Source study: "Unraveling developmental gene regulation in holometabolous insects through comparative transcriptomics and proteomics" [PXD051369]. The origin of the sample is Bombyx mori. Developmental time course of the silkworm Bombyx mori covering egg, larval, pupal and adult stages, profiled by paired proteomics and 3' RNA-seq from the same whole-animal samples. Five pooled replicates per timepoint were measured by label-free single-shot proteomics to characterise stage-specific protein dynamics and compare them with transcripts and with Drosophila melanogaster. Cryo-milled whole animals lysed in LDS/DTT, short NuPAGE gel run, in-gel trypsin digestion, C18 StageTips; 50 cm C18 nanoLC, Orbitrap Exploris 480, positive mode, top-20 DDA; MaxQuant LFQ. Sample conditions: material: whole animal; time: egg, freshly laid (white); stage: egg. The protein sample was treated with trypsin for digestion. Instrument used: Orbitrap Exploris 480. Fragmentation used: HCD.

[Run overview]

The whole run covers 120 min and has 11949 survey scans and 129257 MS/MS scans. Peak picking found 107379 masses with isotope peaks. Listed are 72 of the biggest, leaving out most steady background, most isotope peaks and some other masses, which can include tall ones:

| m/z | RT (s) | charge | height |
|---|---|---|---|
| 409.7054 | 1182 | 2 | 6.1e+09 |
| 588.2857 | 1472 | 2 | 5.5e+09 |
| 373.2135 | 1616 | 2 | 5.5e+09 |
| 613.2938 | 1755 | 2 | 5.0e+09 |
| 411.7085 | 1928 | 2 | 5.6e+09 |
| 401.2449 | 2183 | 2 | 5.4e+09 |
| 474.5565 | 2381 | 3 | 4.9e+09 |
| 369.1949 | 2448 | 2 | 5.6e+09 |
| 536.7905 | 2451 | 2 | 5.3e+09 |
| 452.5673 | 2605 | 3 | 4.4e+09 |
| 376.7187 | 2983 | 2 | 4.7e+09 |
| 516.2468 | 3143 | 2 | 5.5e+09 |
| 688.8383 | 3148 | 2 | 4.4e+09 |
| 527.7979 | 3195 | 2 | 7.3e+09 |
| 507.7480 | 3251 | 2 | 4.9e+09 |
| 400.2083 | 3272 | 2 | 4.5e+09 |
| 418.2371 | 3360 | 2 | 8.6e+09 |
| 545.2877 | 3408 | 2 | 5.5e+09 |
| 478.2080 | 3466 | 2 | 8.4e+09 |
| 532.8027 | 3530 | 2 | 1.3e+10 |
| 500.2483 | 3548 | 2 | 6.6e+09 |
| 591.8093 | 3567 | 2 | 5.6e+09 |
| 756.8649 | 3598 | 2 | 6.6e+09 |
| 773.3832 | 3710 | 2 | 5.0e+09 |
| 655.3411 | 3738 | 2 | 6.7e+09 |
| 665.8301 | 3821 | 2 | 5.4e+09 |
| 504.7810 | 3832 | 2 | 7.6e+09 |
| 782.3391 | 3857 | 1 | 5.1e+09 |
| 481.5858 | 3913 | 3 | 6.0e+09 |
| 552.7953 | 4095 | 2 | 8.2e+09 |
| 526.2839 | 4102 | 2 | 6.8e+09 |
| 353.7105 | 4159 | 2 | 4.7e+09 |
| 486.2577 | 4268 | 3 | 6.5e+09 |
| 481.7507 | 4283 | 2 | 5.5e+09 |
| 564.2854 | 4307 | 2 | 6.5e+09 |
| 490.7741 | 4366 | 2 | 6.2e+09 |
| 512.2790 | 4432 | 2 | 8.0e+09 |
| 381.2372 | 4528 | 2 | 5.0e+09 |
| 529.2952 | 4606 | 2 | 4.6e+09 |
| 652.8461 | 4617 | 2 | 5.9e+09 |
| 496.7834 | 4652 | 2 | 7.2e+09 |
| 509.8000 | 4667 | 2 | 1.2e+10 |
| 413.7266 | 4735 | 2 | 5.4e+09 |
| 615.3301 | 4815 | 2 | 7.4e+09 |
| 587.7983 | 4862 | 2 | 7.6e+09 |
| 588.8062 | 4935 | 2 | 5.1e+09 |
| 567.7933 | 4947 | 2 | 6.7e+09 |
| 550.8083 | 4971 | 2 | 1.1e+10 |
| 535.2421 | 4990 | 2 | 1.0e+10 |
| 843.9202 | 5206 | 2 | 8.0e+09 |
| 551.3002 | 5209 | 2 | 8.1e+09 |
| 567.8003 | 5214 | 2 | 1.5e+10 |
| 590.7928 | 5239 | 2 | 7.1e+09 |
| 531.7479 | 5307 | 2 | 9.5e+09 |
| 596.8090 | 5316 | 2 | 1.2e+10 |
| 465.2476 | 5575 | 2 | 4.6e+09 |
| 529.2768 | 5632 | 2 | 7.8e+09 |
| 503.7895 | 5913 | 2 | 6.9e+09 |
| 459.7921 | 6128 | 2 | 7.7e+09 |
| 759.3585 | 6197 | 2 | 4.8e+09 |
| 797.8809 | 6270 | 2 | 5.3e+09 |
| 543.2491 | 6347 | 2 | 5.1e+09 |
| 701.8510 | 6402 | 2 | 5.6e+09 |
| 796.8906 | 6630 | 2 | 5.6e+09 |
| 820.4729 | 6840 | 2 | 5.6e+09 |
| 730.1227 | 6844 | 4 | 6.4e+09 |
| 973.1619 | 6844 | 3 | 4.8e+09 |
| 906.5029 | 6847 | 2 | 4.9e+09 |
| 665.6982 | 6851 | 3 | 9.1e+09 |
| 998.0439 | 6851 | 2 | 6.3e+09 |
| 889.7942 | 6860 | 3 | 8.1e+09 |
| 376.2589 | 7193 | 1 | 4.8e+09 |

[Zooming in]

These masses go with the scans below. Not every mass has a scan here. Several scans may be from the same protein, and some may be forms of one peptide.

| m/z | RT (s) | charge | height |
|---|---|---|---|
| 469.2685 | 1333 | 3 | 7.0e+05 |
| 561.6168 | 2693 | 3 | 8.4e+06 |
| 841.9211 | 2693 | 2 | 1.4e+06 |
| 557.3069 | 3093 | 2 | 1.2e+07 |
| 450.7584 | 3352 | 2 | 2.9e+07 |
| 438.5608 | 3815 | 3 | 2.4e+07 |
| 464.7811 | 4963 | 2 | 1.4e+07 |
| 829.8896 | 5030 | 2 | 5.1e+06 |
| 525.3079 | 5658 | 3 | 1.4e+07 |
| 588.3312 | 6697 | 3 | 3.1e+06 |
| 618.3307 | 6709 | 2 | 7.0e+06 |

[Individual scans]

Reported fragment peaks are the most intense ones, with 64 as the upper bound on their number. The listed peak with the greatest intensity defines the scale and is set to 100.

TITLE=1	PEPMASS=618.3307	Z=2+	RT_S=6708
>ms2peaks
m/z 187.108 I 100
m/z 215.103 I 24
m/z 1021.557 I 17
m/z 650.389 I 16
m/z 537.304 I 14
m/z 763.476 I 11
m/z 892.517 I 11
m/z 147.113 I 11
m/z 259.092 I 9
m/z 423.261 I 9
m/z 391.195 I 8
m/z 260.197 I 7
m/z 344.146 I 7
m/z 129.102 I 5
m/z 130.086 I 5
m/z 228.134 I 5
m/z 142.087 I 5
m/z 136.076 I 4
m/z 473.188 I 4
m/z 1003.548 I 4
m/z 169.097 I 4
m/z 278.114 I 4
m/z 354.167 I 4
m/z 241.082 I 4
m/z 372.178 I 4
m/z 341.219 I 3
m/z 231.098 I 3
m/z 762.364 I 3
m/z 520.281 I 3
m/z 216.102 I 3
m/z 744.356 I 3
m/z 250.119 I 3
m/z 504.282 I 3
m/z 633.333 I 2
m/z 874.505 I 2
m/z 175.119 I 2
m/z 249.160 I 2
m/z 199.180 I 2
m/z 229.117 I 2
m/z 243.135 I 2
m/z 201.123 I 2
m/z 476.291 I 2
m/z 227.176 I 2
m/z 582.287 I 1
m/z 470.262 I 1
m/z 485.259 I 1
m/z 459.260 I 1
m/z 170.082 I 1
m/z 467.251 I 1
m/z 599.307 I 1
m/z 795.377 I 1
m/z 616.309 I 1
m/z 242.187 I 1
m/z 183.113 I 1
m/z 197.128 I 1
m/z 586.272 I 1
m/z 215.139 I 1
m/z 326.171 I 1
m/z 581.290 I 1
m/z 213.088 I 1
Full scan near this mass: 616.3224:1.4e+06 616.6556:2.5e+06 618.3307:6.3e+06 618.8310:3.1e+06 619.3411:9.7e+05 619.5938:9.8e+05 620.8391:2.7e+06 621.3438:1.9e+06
Rank 1: DVEELLNYLK (prob. 99%)
Source protein: Fructose-1,6-bisphosphatase isozyme 2 (732915, Q1HQ57)
Explained peaks: y1-H2O = 129.102; y1-NH3 = 130.086; imm Y = 136.076; y1 = 147.113; a2 = 187.108; internal LL-CO = 199.180; internal VE-CO = 201.123; b2 = 215.103; internal EL-CO = 215.139; internal LL = 227.176; internal LN = 228.134; internal VE = 229.117; internal EE-CO = 231.098; internal EE-H2O = 241.082; y2-H2O = 242.187; internal EL = 243.135; internal NY-CO = 250.119; internal EE = 259.092; y2 = 260.197; internal NY = 278.114; internal LLN = 341.219; b3 = 344.146; internal EEL-H2O = 354.167; internal EEL = 372.178; internal LNY = 391.195; y3 = 423.261; internal ELLN = 470.262; b4 = 473.188; internal EELL = 485.259; internal LLNY = 504.282; y4-NH3 = 520.281; y4 = 537.304; b5 = 586.272; y5 = 650.389; y6 = 763.476; y7-H2O = 874.505; y7 = 892.517; y8-H2O = 1003.548; y8 = 1021.557

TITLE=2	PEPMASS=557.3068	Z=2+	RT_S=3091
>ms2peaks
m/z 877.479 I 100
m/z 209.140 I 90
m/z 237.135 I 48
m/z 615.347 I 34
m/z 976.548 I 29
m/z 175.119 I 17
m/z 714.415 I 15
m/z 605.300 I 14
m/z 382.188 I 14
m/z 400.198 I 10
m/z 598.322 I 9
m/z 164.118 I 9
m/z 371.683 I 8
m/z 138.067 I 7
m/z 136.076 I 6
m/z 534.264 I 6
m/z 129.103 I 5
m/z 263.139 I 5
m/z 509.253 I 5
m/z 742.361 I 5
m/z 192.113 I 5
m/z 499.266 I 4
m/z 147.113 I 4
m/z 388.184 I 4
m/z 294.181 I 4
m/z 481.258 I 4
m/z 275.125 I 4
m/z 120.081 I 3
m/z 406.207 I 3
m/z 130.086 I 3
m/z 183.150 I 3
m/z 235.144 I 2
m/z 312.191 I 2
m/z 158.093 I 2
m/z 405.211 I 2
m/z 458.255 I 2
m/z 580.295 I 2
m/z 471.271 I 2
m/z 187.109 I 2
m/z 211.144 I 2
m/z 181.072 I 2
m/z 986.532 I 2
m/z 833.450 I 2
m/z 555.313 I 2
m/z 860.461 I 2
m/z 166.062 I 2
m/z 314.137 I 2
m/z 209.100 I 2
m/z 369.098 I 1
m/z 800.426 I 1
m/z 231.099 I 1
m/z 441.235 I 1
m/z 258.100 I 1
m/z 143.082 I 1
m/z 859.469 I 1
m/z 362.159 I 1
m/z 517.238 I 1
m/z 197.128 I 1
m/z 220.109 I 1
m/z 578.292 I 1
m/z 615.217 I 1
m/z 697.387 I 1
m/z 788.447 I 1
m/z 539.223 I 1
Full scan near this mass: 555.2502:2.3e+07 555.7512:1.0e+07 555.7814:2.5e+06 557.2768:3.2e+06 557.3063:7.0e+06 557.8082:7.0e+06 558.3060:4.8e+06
Rank 1: HVYVPITER (prob. 99%)
Source protein: O-acyltransferase (A0A8R2ANF3)
Explained peaks: imm Y = 136.076; y1-NH3 = 158.093; y1 = 175.119; internal PI-CO = 183.150; internal VP = 197.128; a2 = 209.140; internal PI = 211.144; internal TE = 231.099; internal VY-CO = 235.144; b2 = 237.135; internal VY = 263.139; internal PIT-H2O = 294.181; internal PIT = 312.191; b3-H2O = 382.188; y3-NH3 = 388.184; b3 = 400.198; y3 = 405.211; internal PITE = 441.235; a4 = 471.271; b4-H2O = 481.258; b4 = 499.266; y5-NH3 = 598.322; y5 = 615.347; y6-NH3 = 697.387; y6 = 714.415; y7-H2O = 859.469; y7-NH3 = 860.461; y7 = 877.479; y8 = 976.548

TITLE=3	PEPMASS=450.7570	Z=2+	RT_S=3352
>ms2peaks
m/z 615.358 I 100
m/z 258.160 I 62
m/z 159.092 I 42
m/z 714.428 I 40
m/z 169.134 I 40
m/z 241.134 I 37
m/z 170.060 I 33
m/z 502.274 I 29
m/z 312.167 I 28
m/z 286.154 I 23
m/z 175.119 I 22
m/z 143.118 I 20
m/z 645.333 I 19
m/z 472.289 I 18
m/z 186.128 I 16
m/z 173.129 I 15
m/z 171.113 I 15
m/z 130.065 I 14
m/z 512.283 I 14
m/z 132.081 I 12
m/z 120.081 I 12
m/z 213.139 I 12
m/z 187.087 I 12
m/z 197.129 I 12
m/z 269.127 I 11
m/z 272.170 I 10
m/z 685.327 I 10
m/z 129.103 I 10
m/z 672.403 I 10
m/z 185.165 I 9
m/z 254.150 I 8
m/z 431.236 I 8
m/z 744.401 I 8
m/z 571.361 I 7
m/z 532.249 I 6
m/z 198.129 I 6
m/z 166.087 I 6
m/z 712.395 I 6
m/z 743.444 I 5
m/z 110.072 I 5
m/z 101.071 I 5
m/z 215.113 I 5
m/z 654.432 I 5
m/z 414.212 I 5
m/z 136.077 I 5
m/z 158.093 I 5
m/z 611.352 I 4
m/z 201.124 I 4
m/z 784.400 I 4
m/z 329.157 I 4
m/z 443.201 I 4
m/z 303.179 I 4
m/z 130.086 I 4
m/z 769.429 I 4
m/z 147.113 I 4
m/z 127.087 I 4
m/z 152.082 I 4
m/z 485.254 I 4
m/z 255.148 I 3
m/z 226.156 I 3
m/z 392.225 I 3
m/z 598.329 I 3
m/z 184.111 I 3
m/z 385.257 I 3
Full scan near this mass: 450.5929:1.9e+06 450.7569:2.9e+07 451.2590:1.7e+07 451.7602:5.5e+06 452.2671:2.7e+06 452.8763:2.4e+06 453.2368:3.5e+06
Rank 1: WVLAQQR (prob. 99%)
Source protein: Fructose-1,6-bisphosphatase isozyme 2 (732915, Q1HQ57)
Explained peaks: imm Q = 101.071; y1-NH3 = 158.093; imm W = 159.092; y1 = 175.119; a2 = 258.160; b2 = 286.154; y2 = 303.179; y3-NH3 = 414.212; y3 = 431.236; y4 = 502.274; b5 = 598.329; y5 = 615.358; y6 = 714.428

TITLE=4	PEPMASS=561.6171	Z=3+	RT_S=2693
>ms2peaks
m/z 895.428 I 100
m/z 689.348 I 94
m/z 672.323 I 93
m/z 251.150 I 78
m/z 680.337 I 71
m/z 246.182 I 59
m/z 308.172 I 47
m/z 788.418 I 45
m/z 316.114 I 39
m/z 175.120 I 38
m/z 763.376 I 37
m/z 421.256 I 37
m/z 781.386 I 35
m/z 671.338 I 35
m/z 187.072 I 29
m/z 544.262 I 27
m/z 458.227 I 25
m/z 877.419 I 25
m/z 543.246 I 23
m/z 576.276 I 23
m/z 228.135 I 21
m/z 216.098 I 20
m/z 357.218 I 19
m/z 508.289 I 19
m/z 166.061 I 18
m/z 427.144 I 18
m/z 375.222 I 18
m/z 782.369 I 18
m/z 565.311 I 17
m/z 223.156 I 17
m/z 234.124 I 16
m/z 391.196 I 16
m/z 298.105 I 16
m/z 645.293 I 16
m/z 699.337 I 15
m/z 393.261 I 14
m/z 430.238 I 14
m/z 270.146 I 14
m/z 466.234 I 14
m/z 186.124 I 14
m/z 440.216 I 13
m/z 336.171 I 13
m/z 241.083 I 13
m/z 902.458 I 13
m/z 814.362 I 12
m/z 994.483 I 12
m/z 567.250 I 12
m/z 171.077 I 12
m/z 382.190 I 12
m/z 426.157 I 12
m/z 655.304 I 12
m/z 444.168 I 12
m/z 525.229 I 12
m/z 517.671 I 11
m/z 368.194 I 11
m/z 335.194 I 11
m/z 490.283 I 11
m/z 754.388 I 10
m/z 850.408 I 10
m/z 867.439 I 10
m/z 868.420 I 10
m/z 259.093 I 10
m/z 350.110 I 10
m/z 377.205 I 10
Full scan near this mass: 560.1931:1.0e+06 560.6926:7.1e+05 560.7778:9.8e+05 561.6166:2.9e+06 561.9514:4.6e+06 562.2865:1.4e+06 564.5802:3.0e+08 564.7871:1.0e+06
Rank 1: LHGISGDTNVQGEEVK (prob. 99%)
Source protein: Fructose-1,6-bisphosphatase isozyme 2 (732915, Q1HQ57)
Explained peaks: internal GE = 187.072; internal TN = 216.098; a2 = 223.156; internal VQ = 228.135; internal EE-H2O = 241.083; y2 = 246.182; b2 = 251.150; internal EE = 259.093; internal GEE-H2O = 298.105; b3 = 308.172; internal GEE = 316.114; y6-H2O 2+ = 336.171; y3-H2O = 357.218; y3 = 375.222; b8-H2O 2+ = 382.190; b8 2+ = 391.196; a4 = 393.261; b4 = 421.256; b5-H2O = 490.283; b5 = 508.289; y5-NH3 = 544.262; b6 = 565.311; y6-H2O = 671.338; y6-NH3 = 672.323; b7 = 680.337; y6 = 689.348; b8-H2O = 763.376; b8 = 781.386; y7 = 788.418; a9 = 867.439; b9-H2O = 877.419; b9 = 895.428; y8 = 902.458

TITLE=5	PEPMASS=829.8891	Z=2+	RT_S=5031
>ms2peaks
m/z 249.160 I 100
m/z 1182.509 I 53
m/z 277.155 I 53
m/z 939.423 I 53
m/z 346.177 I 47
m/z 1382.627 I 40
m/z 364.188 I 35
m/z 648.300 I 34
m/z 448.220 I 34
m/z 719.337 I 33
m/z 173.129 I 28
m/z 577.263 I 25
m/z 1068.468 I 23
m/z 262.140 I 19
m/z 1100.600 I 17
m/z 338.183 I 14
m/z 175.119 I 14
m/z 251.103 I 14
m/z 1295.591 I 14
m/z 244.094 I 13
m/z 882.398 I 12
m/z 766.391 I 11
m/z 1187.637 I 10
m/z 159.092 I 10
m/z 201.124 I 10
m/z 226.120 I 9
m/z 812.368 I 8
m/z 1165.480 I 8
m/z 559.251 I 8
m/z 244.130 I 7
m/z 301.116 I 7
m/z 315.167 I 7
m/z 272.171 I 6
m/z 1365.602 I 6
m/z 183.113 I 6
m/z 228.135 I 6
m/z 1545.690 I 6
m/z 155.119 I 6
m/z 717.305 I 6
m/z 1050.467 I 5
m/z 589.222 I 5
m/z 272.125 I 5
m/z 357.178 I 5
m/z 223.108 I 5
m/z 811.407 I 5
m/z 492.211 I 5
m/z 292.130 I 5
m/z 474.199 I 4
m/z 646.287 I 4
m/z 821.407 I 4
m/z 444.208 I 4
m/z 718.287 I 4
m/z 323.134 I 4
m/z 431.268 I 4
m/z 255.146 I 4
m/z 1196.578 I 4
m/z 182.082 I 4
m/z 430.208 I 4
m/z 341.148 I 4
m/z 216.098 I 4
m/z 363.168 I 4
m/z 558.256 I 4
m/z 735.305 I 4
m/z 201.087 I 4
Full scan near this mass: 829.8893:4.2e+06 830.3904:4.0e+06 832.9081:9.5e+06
Rank 1: IYSINEGYAAEWDK (prob. 99%)
Source protein: Fructose-1,6-bisphosphatase isozyme 2 (732915, Q1HQ57)
Explained peaks: imm W = 159.092; internal SI-CO = 173.129; internal SI-H2O = 183.113; internal AE = 201.087; internal SI = 201.124; internal NE-CO = 216.098; internal YS-CO = 223.108; internal IN = 228.135; internal NE = 244.094; y2-H2O = 244.130; a2 = 249.160; internal YS = 251.103; y2 = 262.140; internal AAE = 272.125; b2 = 277.155; internal GYA = 292.130; internal NEG = 301.116; internal SIN = 315.167; b3-H2O = 346.177; internal INE = 357.178; internal GYAA = 363.168; b3 = 364.188; y3-H2O = 430.208; internal SINE = 444.208; y3 = 448.220; y4-H2O = 559.251; y4 = 577.263; y5 = 648.300; y6 = 719.337; y7 = 882.398; y8 = 939.423; y9 = 1068.468; y10-NH3 = 1165.480; y10 = 1182.509; y11 = 1295.591; y12-NH3 = 1365.602; y12 = 1382.627; y13 = 1545.690

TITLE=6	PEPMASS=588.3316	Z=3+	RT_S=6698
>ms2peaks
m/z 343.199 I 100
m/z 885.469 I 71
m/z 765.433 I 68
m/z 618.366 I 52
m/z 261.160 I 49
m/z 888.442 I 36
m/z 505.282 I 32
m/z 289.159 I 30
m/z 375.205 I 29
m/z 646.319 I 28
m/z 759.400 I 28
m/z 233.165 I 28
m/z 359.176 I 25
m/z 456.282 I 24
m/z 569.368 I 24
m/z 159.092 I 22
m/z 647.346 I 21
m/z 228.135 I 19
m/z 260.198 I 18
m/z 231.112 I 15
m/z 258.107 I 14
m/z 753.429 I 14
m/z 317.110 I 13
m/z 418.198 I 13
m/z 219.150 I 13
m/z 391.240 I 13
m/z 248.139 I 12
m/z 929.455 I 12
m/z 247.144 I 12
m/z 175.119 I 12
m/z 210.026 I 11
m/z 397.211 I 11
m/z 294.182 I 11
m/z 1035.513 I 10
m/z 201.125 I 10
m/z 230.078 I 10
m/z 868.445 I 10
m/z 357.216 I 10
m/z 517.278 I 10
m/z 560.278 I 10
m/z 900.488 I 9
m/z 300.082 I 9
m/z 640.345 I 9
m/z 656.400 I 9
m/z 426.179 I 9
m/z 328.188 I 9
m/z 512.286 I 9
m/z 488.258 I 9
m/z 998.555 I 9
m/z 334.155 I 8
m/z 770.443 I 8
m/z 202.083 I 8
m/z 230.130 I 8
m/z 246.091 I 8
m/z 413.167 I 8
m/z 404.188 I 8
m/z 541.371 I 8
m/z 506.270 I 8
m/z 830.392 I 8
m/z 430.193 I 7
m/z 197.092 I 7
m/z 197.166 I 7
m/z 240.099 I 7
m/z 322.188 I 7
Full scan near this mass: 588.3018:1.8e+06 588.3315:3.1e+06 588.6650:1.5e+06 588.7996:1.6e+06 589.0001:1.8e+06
Rank 1: KLDVLSNDLFINMLK (prob. 99%)
Source protein: Fructose-1,6-bisphosphatase isozyme 2 (732915, Q1HQ57)
Explained peaks: y2 = 260.198; internal SND = 317.110; internal LDV = 328.188; b3 = 357.216; internal INM = 359.176; internal FIN = 375.205; y3 = 391.240; internal LSND = 430.193; b4 = 456.282; y4-NH3 = 488.258; y4 = 505.282; a5 = 541.371; b5 = 569.368; y5 = 618.366; b6 = 656.400; y6 = 765.433; b7 = 770.443; b8-NH3 = 868.445; b8 = 885.469; b9 = 998.555

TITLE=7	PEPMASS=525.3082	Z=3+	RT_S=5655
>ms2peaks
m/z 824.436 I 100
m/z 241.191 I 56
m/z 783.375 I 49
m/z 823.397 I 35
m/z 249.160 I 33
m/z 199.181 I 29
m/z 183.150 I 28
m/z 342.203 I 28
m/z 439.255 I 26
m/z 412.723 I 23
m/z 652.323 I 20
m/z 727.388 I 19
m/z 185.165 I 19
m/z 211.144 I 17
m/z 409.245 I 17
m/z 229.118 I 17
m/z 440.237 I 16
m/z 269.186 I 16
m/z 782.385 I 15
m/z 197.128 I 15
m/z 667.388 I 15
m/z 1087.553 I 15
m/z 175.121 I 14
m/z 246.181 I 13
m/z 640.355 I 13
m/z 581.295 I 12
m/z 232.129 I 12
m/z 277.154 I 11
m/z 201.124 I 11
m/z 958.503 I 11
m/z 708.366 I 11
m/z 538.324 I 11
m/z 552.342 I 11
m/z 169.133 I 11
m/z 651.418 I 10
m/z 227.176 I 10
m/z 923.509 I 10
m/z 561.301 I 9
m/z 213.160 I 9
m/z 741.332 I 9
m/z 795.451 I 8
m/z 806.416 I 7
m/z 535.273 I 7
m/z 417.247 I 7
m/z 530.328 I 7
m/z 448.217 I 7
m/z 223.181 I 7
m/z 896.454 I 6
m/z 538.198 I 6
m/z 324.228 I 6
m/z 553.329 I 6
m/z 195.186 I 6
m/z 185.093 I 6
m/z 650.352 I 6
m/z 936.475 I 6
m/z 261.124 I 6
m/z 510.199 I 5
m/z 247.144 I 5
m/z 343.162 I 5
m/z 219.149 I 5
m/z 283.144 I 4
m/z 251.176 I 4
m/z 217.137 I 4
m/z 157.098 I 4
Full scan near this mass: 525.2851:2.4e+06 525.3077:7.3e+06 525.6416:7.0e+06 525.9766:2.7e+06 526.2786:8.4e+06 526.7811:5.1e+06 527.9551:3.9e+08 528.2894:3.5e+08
Rank 1: VPILDIVPSSIHQR (prob. 99%)
Source protein: Fructose-1,6-bisphosphatase isozyme 2 (732915, Q1HQ57)
Explained peaks: a2 = 169.133; y1 = 175.121; b2 = 197.128; internal PIL = 324.228; internal ILD = 342.203; y7 2+ = 412.723; internal PILD = 439.255; y3 = 440.237; b5 = 538.324; internal PILDI = 552.342; y4 = 553.329; y5 = 640.355; b6 = 651.418; y6 = 727.388; y7-H2O = 806.416; y7 = 824.436; y8 = 923.509
Likely also present: LYLVEYQHLLER, charge 3, m/z 525.96; its peaks: b2 = 277.154; y3 = 417.247; y4 = 530.328; y5 = 667.388; y6 = 795.451; y8 = 1087.553

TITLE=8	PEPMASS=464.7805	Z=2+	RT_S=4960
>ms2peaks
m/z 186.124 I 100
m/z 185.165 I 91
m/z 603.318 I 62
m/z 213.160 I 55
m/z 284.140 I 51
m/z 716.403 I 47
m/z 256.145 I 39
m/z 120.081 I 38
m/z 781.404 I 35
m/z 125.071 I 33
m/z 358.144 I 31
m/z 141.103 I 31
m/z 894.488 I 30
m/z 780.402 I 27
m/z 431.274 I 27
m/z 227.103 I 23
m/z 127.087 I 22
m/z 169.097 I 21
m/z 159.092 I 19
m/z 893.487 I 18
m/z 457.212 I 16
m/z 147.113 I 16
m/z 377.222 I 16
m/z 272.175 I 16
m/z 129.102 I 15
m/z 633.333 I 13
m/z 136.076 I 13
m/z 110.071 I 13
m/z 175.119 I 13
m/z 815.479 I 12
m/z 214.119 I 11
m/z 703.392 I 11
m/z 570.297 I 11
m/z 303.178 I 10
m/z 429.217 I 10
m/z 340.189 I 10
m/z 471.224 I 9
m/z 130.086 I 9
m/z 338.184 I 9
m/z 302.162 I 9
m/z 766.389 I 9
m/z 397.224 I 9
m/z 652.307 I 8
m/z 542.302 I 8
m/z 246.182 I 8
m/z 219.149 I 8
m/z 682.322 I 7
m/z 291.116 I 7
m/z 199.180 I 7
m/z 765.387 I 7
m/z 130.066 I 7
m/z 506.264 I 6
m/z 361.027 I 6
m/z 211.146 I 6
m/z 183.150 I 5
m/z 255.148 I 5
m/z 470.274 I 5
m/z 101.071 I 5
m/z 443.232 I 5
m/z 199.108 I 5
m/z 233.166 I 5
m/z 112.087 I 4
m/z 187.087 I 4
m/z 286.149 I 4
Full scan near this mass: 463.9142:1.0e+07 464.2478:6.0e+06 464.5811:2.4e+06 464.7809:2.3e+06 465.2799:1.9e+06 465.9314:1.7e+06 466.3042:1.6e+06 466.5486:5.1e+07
Rank 1: IVLPEMVK (prob. 99%)
Source protein: Steroid dehydrogenase (A0A8R2QYZ4)
Explained peaks: y1-H2O = 129.102; y1-NH3 = 130.086; y1 = 147.113; a2 = 185.165; b2 = 213.160; y2 = 246.182; y5 2+ = 302.162; internal LPE = 340.189; internal PEM = 358.144; y3 = 377.222; internal PEMV = 457.212; internal LPEM = 471.224; y4 = 506.264; y5 = 603.318; y6 = 716.403

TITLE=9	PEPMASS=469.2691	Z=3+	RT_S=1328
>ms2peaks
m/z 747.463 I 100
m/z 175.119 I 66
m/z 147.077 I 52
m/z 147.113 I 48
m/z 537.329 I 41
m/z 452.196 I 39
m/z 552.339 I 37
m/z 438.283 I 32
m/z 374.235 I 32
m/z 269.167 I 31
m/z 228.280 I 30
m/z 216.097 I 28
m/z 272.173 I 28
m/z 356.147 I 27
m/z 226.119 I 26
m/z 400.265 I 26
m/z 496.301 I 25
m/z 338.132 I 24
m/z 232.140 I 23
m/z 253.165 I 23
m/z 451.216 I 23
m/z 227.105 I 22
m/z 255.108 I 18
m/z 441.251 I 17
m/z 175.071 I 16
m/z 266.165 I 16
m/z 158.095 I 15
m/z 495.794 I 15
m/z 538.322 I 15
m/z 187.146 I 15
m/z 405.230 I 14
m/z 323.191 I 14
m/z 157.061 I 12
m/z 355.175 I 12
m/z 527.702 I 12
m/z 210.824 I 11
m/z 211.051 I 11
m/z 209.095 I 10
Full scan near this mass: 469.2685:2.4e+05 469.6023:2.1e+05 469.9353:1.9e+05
Rank 1: SSQLDKPIHKPR (prob. 99%)
Source protein: O-acyltransferase (A0A8R2ANF3)
Explained peaks: a2 = 147.077; b2-H2O = 157.061; y1-NH3 = 158.095; b2 = 175.071; y1 = 175.119; internal SQ = 216.097; y4 2+ = 269.167; y2 = 272.173; y6 2+ = 374.235; y3 = 400.265; y7 2+ = 438.283; y8 2+ = 495.794; y4 = 537.329; y9 2+ = 552.339; y6 = 747.463

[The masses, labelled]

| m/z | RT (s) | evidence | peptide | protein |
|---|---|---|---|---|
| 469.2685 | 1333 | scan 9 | SSQLDKPIHKPR | O-acyltransferase (A0A8R2ANF3) |
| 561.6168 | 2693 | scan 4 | LHGISGDTNVQGEEVK | Fructose-1,6-bisphosphatase isozyme 2 (Q1HQ57) |
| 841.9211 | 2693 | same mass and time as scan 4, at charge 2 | LHGISGDTNVQGEEVK | Fructose-1,6-bisphosphatase isozyme 2 (Q1HQ57) |
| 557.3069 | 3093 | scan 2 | HVYVPITER | O-acyltransferase (A0A8R2ANF3) |
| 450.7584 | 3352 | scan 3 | WVLAQQR | Fructose-1,6-bisphosphatase isozyme 2 (Q1HQ57) |
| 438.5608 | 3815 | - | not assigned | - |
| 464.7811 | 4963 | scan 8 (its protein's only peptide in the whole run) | IVLPEMVK | Steroid dehydrogenase (A0A8R2QYZ4) (rests on one peptide) |
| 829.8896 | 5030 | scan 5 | IYSINEGYAAEWDK | Fructose-1,6-bisphosphatase isozyme 2 (Q1HQ57) |
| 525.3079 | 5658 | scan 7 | VPILDIVPSSIHQR | Fructose-1,6-bisphosphatase isozyme 2 (Q1HQ57) |
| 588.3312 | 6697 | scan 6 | KLDVLSNDLFINMLK | Fructose-1,6-bisphosphatase isozyme 2 (Q1HQ57) |
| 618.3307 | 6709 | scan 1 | DVEELLNYLK | Fructose-1,6-bisphosphatase isozyme 2 (Q1HQ57) |

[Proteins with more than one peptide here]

- Scans 1, 3, 4, 5, 6 and 7: 6 peptides of Fructose-1,6-bisphosphatase isozyme 2 (732915, Q1HQ57). These scans cover residues 18-24, 59-89, 213-226, 304-317 and 327-336 of its 336 residues.
- Scans 2 and 9: 2 peptides of O-acyltransferase (A0A8R2ANF3). These scans cover residues 33-44 and 391-399 of its 490 residues.